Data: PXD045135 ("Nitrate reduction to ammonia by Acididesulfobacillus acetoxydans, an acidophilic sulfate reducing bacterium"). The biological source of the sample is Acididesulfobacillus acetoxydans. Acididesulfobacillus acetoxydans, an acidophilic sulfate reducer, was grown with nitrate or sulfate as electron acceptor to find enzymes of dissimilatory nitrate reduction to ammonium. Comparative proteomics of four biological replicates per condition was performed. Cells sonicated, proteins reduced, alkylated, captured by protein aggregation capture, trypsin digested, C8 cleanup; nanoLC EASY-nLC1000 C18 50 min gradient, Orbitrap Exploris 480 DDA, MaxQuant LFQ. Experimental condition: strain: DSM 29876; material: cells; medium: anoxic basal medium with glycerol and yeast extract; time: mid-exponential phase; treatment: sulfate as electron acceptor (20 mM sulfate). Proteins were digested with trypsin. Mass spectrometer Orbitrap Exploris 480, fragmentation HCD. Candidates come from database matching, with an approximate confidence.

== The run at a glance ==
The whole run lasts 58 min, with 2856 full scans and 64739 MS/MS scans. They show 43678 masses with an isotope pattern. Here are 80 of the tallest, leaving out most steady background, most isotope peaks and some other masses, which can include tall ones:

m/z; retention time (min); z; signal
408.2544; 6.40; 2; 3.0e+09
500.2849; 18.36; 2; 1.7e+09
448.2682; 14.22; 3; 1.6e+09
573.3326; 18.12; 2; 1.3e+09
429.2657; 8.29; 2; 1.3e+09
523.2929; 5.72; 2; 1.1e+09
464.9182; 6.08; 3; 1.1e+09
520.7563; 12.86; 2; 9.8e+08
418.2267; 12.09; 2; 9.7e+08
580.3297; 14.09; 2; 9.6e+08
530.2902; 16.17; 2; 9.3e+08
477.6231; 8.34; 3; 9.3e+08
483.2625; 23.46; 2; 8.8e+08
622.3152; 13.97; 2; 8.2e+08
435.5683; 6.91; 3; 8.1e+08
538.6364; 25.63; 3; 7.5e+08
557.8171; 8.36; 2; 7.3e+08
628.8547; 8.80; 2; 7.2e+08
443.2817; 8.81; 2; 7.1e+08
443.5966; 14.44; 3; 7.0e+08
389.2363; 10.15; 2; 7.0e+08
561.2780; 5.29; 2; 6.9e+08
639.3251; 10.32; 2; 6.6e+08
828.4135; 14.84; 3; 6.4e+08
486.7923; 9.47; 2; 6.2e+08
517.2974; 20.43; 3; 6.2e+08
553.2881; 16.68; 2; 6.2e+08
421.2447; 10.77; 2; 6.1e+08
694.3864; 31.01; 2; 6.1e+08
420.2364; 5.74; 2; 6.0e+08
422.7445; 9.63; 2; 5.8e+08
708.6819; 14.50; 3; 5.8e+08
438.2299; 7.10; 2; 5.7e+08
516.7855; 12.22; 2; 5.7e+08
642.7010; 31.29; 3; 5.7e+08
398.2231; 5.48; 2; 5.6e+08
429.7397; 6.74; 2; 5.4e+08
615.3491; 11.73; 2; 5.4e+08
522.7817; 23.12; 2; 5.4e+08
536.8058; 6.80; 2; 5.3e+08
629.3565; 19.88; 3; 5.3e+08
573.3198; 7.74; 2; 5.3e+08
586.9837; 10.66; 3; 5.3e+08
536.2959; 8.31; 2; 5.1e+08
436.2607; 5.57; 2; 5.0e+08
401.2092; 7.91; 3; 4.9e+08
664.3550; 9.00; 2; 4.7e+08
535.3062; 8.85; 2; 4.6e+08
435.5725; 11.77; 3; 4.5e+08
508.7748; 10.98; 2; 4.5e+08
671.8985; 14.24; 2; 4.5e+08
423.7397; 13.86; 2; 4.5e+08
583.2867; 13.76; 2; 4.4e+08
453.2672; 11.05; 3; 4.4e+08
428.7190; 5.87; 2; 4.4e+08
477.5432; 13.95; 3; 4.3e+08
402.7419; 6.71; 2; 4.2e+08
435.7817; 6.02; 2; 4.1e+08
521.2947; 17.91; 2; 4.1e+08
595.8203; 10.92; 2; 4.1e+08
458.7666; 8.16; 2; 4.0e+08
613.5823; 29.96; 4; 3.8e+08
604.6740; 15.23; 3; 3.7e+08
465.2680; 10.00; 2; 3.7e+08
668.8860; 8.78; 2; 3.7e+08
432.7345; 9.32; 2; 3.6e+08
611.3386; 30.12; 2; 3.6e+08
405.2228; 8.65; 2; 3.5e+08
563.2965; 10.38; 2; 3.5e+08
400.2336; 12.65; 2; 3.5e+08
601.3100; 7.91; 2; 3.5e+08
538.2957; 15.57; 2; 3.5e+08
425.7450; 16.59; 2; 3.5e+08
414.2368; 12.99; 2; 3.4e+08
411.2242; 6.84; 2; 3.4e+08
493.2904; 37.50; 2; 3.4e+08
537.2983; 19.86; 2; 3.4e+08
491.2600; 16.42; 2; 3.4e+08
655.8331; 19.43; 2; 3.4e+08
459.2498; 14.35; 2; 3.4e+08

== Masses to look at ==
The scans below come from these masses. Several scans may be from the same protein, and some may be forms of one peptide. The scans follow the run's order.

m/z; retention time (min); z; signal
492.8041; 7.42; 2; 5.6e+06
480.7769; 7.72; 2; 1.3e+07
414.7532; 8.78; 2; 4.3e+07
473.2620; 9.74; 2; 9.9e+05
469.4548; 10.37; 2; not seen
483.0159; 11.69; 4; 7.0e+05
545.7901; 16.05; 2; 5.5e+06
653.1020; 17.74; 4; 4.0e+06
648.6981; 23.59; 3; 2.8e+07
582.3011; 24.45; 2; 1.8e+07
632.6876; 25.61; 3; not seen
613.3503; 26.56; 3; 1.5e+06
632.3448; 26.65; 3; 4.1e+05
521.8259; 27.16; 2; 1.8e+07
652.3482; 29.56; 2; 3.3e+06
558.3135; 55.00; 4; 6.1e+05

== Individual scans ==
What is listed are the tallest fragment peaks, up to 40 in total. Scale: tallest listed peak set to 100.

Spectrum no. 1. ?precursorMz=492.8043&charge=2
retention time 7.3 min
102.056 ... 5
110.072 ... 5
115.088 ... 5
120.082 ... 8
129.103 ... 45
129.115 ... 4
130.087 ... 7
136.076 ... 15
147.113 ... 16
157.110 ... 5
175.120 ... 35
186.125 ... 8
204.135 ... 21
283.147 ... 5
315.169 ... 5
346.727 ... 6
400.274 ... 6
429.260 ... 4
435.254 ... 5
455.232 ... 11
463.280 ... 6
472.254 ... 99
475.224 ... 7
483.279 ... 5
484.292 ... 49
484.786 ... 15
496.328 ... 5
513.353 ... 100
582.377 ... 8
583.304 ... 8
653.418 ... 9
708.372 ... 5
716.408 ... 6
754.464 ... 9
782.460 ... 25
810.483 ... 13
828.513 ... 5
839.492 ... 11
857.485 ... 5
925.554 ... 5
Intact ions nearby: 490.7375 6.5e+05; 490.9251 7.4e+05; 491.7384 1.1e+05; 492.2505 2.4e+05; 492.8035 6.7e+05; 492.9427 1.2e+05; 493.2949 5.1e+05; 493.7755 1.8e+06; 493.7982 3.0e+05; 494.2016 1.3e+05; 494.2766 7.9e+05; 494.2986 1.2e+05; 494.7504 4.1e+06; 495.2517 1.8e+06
Interpretation: RVTDPLKR (55%)
Interpreted peaks: 513.353 y_4; 472.254 b_4; 484.292 p-NH3++; 175.120 y_1; 810.483 b_7; 455.232 b_4-NH3; 157.110 y_1-H2O; 496.328 y_4-NH3; 129.115 a_1

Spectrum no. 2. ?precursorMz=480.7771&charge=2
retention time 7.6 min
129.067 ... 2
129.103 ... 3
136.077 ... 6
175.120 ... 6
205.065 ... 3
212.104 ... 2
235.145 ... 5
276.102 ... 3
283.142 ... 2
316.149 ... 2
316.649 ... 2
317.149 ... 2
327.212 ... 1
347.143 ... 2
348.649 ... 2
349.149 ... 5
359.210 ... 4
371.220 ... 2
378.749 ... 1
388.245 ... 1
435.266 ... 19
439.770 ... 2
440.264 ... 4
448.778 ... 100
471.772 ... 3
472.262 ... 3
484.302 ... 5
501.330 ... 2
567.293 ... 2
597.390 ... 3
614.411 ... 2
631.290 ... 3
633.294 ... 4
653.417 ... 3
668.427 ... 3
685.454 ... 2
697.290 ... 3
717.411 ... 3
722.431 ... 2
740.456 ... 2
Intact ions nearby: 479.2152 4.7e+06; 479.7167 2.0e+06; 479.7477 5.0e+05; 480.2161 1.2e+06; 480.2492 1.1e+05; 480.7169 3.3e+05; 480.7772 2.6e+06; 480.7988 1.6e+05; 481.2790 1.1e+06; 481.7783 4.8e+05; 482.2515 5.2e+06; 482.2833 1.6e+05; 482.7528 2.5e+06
Interpretation: M[Oxidation]GAAIIGRR (99%)
Interpreted peaks: 448.778 p-CH4SO++; 175.120 y_1; 484.302 y_4-NH3; 205.065 b_2; 276.102 b_3; 597.390 y_5-NH3; 472.262 p-NH3++; 668.427 y_6-NH3; 471.772 p-H2O++; 501.330 y_4; 283.142 b_4-CH4SO; 347.143 b_4; 371.220 y_3-NH3; 685.454 y_6; 614.411 y_5; 212.104 b_3-CH4SO; 388.245 y_3; 378.749 y_7++

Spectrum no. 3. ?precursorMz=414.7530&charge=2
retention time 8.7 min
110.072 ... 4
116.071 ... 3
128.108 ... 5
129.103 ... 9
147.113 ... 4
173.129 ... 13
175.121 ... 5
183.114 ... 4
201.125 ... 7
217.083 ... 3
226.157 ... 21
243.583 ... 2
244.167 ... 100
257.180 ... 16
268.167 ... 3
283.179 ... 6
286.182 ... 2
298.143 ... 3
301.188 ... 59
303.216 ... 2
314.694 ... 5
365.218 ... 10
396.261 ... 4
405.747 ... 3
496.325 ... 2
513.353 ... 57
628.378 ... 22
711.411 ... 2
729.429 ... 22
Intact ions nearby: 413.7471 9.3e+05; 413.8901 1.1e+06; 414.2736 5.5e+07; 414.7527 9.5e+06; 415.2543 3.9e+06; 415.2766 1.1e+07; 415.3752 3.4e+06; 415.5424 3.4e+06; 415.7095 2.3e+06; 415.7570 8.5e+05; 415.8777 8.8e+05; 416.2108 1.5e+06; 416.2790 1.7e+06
Interpretation: VTDPLKR (99%)
Interpreted peaks: 513.353 y_4; 729.429 y_6; 628.378 y_5; 257.180 y_4++; 173.129 a_2; 365.218 y_6++; 201.125 b_2; 175.121 y_1; 314.694 y_5++; 183.114 b_2-H2O; 298.143 b_3-H2O; 217.083 internal TD; 405.747 p-H2O++; 303.216 y_2; 496.325 y_4-NH3

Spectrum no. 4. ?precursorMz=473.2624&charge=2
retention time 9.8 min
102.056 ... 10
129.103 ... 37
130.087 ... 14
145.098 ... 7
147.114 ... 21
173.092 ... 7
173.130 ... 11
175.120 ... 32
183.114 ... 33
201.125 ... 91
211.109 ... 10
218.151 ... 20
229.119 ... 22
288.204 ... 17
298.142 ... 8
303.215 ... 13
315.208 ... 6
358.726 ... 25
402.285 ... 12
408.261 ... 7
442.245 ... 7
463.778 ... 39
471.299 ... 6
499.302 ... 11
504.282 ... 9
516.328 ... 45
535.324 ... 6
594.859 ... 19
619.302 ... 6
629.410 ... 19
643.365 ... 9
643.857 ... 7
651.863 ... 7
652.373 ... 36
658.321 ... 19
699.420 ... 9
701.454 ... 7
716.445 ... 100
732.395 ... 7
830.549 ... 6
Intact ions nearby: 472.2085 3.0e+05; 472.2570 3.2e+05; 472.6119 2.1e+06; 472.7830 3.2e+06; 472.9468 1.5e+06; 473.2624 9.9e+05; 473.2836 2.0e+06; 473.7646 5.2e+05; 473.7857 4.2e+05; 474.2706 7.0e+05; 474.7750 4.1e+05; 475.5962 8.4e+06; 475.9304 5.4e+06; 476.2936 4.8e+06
Interpretation: GRLDSELR (80%)
Interpreted peaks: 175.120 y_1; 658.321 b_6; 288.204 y_2; 102.056 E immonium; 504.282 y_4; 442.245 b_4; 732.395 y_6; 619.302 y_5
Probable second peptide in the scan: EVSLNVKR, 2+, precursor 472.78. Ions: 229.119 b_2; 303.215 y_2; 402.285 y_3; 516.328 y_4; 629.410 y_5; 716.445 y_6

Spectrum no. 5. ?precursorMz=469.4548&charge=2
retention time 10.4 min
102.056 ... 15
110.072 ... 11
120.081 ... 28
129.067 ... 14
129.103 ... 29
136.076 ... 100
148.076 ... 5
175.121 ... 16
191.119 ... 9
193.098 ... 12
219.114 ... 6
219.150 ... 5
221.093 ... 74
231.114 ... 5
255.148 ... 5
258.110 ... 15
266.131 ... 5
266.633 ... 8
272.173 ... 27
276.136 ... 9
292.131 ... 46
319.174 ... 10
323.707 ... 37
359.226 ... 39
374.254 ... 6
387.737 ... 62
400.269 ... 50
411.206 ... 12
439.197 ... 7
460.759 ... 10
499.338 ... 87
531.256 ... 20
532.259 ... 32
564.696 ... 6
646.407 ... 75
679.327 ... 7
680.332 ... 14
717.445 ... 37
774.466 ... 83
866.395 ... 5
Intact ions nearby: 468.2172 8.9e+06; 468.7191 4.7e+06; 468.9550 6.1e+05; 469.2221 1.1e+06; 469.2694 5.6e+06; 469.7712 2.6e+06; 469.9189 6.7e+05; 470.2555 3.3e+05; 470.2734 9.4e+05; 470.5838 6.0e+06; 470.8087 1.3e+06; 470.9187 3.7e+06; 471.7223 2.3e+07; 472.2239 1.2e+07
Interpretation: unknown
A peptide near this m/z would explain some peaks: YGAFVKPR, 2+, precursor 469.27. Ions: 221.093 b_2; 272.173 y_2; 292.131 b_3; 400.269 y_3; 439.197 b_4; 499.338 y_4; 646.407 y_5; 717.445 y_6; 774.466 y_7

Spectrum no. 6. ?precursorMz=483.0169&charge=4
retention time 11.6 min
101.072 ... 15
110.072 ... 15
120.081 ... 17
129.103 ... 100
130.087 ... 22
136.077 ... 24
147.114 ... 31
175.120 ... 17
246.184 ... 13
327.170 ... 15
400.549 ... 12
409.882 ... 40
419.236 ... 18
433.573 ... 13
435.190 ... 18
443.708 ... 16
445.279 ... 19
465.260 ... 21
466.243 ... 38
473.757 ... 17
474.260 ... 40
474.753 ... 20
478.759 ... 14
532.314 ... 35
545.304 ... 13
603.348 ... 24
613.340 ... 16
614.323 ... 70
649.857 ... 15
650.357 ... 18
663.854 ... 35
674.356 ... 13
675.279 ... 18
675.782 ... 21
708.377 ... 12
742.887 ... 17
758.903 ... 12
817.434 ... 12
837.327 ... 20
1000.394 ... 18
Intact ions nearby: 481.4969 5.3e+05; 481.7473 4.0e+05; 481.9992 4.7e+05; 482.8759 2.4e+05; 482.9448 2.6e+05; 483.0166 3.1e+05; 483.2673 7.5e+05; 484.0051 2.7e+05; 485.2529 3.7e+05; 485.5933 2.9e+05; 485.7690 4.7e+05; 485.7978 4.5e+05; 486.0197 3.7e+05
Interpretation: GGGLKGYAHRTEVASAQVK (90%)
Interpreted peaks: 129.103 y_1-H2O; 614.323 b_12++; 409.882 b_12+++; 532.314 y_5; 663.854 b_13++; 147.114 y_1; 136.077 Y immonium; 603.348 y_6; 130.087 y_1-NH3; 445.279 y_4; 742.887 b_15++; 613.340 y_11++; 110.072 H immonium; 101.072 Q immonium; 478.759 p-NH3++++; 246.184 y_2; 758.903 y_14++

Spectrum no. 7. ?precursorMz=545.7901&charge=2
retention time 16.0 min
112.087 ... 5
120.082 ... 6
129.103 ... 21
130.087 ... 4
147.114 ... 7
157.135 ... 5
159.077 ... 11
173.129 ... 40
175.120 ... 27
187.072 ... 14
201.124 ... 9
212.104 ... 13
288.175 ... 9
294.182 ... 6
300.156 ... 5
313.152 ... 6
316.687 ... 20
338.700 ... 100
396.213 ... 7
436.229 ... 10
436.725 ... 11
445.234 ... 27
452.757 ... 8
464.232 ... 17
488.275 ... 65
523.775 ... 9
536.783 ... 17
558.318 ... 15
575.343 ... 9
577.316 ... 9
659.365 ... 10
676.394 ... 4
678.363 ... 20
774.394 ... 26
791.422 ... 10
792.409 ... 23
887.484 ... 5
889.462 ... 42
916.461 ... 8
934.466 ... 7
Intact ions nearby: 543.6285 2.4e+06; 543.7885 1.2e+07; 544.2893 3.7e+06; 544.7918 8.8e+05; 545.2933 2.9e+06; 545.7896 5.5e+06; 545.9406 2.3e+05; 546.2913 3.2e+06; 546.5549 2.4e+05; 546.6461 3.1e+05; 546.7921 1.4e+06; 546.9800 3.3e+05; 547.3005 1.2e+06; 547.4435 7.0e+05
Interpretation: DAIDTPFRR (99%)
Interpreted peaks: 338.700 y_5++; 488.275 y_8++; 175.120 y_1; 774.394 y_6-NH3; 536.783 p-H2O++; 558.318 y_4-NH3; 187.072 b_2; 159.077 a_2; 659.365 y_5-NH3; 791.422 y_6; 575.343 y_4; 288.175 y_4++; 916.461 b_8; 452.757 y_7++; 396.213 y_6++; 120.082 F immonium; 887.484 y_7-NH3; 112.087 R-NH3 immonium; 300.156 b_3; 676.394 y_5
Probable second peptide in the scan: TVPNTLSMAR, 2+, precursor 545.29. Ions: 201.124 b_2; 464.232 y_4; 577.316 y_5; 678.363 y_6; 792.409 y_7; 889.462 y_8

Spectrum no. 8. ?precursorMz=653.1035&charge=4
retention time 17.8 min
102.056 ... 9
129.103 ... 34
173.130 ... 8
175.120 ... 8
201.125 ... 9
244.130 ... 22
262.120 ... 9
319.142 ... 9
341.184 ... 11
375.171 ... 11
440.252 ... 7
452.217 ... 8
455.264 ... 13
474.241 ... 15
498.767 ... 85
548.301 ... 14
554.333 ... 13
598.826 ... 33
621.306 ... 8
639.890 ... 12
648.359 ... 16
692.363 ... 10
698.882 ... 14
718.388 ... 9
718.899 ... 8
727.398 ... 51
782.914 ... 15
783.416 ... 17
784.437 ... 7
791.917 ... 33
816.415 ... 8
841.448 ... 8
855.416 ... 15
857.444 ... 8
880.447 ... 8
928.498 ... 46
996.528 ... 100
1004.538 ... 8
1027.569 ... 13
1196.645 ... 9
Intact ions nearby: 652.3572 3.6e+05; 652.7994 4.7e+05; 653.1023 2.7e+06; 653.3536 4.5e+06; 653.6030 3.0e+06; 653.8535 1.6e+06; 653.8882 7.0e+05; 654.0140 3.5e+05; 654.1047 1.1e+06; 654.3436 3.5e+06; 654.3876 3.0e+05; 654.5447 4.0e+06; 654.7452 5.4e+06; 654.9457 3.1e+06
Interpretation: SGVMVKPASAVEGTVTVPGDKSISHR (99%)
Interpreted peaks: 996.528 y_9; 498.767 y_9++; 727.398 y_14++; 928.498 b_10; 598.826 y_11++; 791.917 y_15++; 244.130 b_3; 783.416 y_15-H2O++ M+1; 648.359 y_12++; 474.241 b_5; 782.914 y_15-H2O++; 698.882 y_13++; 548.301 y_10++; 1027.569 b_11; 375.171 b_4; 201.125 internal TV; 1196.645 y_11; 718.388 y_14-H2O++; 102.056 E immonium; 175.120 y_1; 1004.538 y_20++; 841.448 y_16++; 173.130 internal TV-CO

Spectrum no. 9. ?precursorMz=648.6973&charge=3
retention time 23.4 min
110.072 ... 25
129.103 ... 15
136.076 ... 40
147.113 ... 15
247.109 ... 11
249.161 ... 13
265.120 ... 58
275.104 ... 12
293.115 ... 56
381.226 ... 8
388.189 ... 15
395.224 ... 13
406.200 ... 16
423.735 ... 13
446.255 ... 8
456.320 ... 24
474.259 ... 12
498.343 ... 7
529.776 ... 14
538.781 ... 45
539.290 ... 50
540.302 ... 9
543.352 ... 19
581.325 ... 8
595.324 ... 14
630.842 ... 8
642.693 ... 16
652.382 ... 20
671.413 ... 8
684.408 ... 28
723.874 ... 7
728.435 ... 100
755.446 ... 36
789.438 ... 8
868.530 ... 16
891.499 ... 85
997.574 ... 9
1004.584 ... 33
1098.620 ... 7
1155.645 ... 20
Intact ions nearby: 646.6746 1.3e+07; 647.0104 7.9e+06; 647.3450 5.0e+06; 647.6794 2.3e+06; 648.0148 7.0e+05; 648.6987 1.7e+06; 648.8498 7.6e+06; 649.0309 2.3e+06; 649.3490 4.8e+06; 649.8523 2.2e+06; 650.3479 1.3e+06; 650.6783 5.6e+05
Interpretation: VRPADLHGTEIAGEIIPR (99%)
Interpreted peaks: 538.781 b_10++; 755.446 y_7; 684.408 y_6; 110.072 H immonium; 652.382 b_6; 1155.645 y_11; 642.693 p-H2O+++; 868.530 y_8; 595.324 b_11++; 529.776 b_10-H2O++; 423.735 b_8++; 395.224 b_7++; 474.259 b_9++; 997.574 y_9; 630.842 b_12++; 789.438 b_7; 723.874 b_14++; 1098.620 y_10; 498.343 y_4
Probable second peptide in the scan: EYLYGQSPLVK, 2+, precursor 648.85. Ions: 147.113 y_1; 293.115 b_2; 406.200 b_3; 456.320 y_4; 543.352 y_5; 671.413 y_6; 728.435 y_7; 891.499 y_8; 1004.584 y_9

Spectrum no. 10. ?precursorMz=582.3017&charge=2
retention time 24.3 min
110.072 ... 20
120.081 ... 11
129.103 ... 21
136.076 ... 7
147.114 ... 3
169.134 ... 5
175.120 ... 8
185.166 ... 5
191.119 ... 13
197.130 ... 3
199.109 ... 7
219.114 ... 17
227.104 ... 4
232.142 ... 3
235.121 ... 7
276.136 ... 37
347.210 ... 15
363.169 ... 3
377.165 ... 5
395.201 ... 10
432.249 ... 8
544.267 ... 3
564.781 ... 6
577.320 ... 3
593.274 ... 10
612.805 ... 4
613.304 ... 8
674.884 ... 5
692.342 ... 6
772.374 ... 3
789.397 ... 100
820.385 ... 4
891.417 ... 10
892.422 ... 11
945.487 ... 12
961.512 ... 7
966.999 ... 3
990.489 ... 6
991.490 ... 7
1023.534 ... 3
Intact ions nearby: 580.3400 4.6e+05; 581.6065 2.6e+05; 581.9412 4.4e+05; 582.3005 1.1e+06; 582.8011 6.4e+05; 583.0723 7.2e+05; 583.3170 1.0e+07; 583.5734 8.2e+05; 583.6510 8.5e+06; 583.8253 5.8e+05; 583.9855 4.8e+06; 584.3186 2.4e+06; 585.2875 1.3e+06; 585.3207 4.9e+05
Interpretation: AFGVPVTMEGR (99%)
Interpreted peaks: 789.397 y_7; 276.136 b_3; 219.114 b_2; 191.119 a_2; 945.487 y_9; 120.081 F immonium; 593.274 y_5; 395.201 y_7++; 175.120 y_1; 692.342 y_6; 169.134 internal VP-CO; 232.142 y_2; 197.130 internal VP; 772.374 y_7-NH3

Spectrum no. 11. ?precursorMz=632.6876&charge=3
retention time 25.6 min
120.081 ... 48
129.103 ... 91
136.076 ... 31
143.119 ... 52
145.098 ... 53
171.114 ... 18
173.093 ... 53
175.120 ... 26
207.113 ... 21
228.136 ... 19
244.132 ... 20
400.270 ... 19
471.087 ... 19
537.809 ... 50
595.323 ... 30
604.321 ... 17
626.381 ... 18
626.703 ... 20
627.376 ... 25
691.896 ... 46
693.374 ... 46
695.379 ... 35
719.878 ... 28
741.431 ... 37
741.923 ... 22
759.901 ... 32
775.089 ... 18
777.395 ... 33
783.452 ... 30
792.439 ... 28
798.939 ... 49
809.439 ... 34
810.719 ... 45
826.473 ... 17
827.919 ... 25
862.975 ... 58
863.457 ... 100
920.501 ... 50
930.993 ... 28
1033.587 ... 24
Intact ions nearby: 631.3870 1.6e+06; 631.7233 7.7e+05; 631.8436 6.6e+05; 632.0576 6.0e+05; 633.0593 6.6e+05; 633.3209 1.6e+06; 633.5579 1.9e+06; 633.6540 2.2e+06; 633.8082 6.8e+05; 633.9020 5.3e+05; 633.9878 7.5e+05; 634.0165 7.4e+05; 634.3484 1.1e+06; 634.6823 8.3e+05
Interpretation: GLGADVEELPDGLRIRGK via the M+1 peak (90%)
Interpreted peaks: 129.103 y_1-H2O; 862.975 y_16++; 143.119 a_2; 798.939 y_14++; 691.896 y_12++; 741.431 y_13++; 759.901 b_15-NH3++; 627.376 y_11++; 400.270 y_7++; 228.136 b_3; 171.114 b_2

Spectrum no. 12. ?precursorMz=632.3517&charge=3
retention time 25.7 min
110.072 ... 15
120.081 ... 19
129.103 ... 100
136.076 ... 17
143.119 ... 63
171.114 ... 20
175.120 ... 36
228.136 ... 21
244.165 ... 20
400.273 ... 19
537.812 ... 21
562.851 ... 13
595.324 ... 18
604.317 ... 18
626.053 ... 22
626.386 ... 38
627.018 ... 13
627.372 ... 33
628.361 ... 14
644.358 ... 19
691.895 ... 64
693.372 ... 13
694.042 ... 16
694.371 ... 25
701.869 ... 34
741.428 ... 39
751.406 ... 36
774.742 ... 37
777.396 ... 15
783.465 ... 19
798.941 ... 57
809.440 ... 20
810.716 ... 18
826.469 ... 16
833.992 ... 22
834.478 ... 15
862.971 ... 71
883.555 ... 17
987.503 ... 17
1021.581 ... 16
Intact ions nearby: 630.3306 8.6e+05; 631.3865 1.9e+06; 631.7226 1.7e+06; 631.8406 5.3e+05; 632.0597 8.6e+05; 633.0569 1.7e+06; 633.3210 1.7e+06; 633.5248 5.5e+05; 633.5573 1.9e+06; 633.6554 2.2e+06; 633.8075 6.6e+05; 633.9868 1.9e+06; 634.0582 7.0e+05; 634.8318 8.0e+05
Interpretation: GLGADVEELPDGLRIRGK (90%)
Interpreted peaks: 129.103 y_1-H2O; 862.971 y_16++; 691.895 y_12++; 143.119 a_2; 798.941 y_14++; 741.428 y_13++; 627.372 y_11++; 228.136 b_3; 171.114 b_2; 400.273 y_7++; 562.851 y_10++

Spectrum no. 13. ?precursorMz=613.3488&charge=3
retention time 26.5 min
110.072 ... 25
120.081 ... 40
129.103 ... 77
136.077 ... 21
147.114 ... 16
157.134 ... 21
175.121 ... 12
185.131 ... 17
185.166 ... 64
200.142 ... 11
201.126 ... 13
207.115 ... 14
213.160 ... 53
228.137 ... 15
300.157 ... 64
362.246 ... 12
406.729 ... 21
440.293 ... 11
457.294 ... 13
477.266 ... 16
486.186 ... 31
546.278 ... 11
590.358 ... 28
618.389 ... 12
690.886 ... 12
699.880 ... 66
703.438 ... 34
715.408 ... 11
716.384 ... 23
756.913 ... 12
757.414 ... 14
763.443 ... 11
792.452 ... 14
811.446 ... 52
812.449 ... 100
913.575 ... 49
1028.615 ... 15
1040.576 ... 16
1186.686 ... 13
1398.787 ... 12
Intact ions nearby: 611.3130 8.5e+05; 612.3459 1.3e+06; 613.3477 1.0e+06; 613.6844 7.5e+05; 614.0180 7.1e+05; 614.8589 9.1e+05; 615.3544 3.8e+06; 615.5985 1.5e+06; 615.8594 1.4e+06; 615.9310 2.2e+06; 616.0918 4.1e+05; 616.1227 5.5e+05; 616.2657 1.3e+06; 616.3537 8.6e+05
Interpretation: IVINPDSADPIILDSKK (99%)
Interpreted peaks: 129.103 y_1-H2O; 699.880 y_13++; 185.166 a_2; 213.160 b_2; 913.575 y_8; 703.438 y_6; 486.186 internal PDSAD; 590.358 y_5; 147.114 y_1; 477.266 y_4; 1028.615 y_9; 757.414 y_14++ M+1; 457.294 y_8++; 1186.686 y_11; 756.913 y_14++; 690.886 y_13-H2O++; 1398.787 y_13; 362.246 y_3; 440.293 b_4

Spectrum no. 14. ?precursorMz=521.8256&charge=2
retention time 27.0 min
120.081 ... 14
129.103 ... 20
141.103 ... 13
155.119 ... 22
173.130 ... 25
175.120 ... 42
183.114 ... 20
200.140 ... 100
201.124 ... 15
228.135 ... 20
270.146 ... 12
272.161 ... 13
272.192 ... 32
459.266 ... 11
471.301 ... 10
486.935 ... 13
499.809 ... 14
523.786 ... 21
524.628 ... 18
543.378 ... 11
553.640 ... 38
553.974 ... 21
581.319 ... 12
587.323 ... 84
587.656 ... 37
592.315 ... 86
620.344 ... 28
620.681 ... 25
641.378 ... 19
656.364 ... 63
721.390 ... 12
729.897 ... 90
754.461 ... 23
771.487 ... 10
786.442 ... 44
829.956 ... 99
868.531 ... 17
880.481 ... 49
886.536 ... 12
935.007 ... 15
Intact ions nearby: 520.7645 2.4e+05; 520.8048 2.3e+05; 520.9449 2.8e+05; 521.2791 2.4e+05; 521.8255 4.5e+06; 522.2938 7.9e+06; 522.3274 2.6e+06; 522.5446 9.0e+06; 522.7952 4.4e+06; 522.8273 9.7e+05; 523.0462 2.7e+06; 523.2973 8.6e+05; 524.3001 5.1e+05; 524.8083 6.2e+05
Interpretation: TGILDVLRR (98%)
Interpreted peaks: 175.120 y_1; 272.192 y_4++; 754.461 y_6-NH3; 641.378 y_5-NH3; 868.531 b_8; 272.161 b_3; 543.378 y_4; 771.487 y_6; 471.301 y_8++

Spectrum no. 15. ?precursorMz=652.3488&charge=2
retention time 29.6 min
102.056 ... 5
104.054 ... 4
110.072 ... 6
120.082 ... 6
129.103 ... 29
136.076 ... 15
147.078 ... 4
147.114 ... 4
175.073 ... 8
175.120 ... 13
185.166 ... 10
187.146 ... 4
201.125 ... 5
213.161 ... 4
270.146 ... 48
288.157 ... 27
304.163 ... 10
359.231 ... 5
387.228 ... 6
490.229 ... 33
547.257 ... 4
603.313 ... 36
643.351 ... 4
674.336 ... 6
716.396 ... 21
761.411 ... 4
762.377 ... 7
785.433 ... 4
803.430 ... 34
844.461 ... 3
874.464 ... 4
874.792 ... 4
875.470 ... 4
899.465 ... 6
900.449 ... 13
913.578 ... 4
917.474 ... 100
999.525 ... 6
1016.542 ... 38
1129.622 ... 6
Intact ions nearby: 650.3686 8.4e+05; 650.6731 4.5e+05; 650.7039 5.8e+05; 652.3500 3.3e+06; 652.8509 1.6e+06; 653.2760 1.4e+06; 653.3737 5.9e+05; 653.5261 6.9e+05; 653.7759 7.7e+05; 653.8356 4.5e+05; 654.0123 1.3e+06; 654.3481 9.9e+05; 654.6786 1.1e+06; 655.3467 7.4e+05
Interpretation: SSLVNSLLGEER (99%)
Interpreted peaks: 917.474 y_8; 270.146 b_3-H2O; 1016.542 y_9; 603.313 y_5; 803.430 y_7; 490.229 y_4; 288.157 b_3; 716.396 y_6; 900.449 y_8-NH3; 175.120 y_1; 304.163 y_2; 185.166 internal LV-CO; 175.073 b_2; 1129.622 y_10; 387.228 b_4; 999.525 y_9-NH3; 899.465 y_8-H2O; 102.056 E immonium; 359.231 a_4; 201.125 internal SL; 643.351 p-H2O++; 213.161 internal LV; 147.078 a_2

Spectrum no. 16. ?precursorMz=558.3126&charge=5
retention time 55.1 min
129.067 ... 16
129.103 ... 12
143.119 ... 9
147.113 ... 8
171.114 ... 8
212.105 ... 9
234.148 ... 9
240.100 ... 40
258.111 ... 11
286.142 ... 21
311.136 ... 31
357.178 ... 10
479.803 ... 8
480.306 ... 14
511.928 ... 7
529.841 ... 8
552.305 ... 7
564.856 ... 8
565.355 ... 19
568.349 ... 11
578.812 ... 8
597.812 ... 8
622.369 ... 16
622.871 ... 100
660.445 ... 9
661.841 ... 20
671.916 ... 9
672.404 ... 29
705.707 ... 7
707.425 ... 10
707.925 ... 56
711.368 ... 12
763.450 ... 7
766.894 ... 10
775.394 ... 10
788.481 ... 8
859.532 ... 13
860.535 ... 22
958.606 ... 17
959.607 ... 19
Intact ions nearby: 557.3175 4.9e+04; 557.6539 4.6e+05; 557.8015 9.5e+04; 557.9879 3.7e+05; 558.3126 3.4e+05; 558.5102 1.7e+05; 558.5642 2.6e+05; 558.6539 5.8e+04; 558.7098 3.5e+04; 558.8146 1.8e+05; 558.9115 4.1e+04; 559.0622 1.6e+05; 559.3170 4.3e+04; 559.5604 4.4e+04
Interpretation: no peptide assigned

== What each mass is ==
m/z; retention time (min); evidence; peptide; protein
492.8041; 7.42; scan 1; RVTDPLKR (uncertain); aroA, if the peptide is right
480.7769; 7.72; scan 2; M[Oxidation]GAAIIGRR; aroA
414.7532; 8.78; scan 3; VTDPLKR; aroA
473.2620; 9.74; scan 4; GRLDSELR (uncertain); KRT5 of Homo sapiens (or a close relative), a contaminant, if the peptide is right
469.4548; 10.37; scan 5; no label; -
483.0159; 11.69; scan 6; GGGLKGYAHRTEVASAQVK; aroA
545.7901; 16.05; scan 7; DAIDTPFRR; der
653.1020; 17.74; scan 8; SGVMVKPASAVEGTVTVPGDKSISHR; aroA
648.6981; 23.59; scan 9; VRPADLHGTEIAGEIIPR; aroA
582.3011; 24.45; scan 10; AFGVPVTMEGR; aroA
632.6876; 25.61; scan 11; GLGADVEELPDGLRIRGK via the M+1 peak; aroA
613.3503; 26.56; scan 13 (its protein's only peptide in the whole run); IVINPDSADPIILDSKK; Hydantoin utilization protein B (A0A8S0VWH6) (rests on one peptide)
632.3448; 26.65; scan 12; GLGADVEELPDGLRIRGK; aroA
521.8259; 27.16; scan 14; TGILDVLRR; aroA
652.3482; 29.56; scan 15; SSLVNSLLGEER; der
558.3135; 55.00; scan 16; no label; -

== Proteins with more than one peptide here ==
- Scans 2, 3, 6, 8, 9, 10, 11, 12 and 14: 8 peptides of 3-phosphoshikimate 1-carboxyvinyltransferase (aroA, A0A8S0W8S4). These scans cover residues 2-27, 127-142, 153-171, 203-213, 264-272, 295-312 and 356-373 of its 429 residues. Scan 1 may belong here too.
- Scans 7 and 15: 2 peptides of GTPase Der (der, A0A8S0W3V3). These scans cover residues 194-205 and 217-225 of its 445 residues.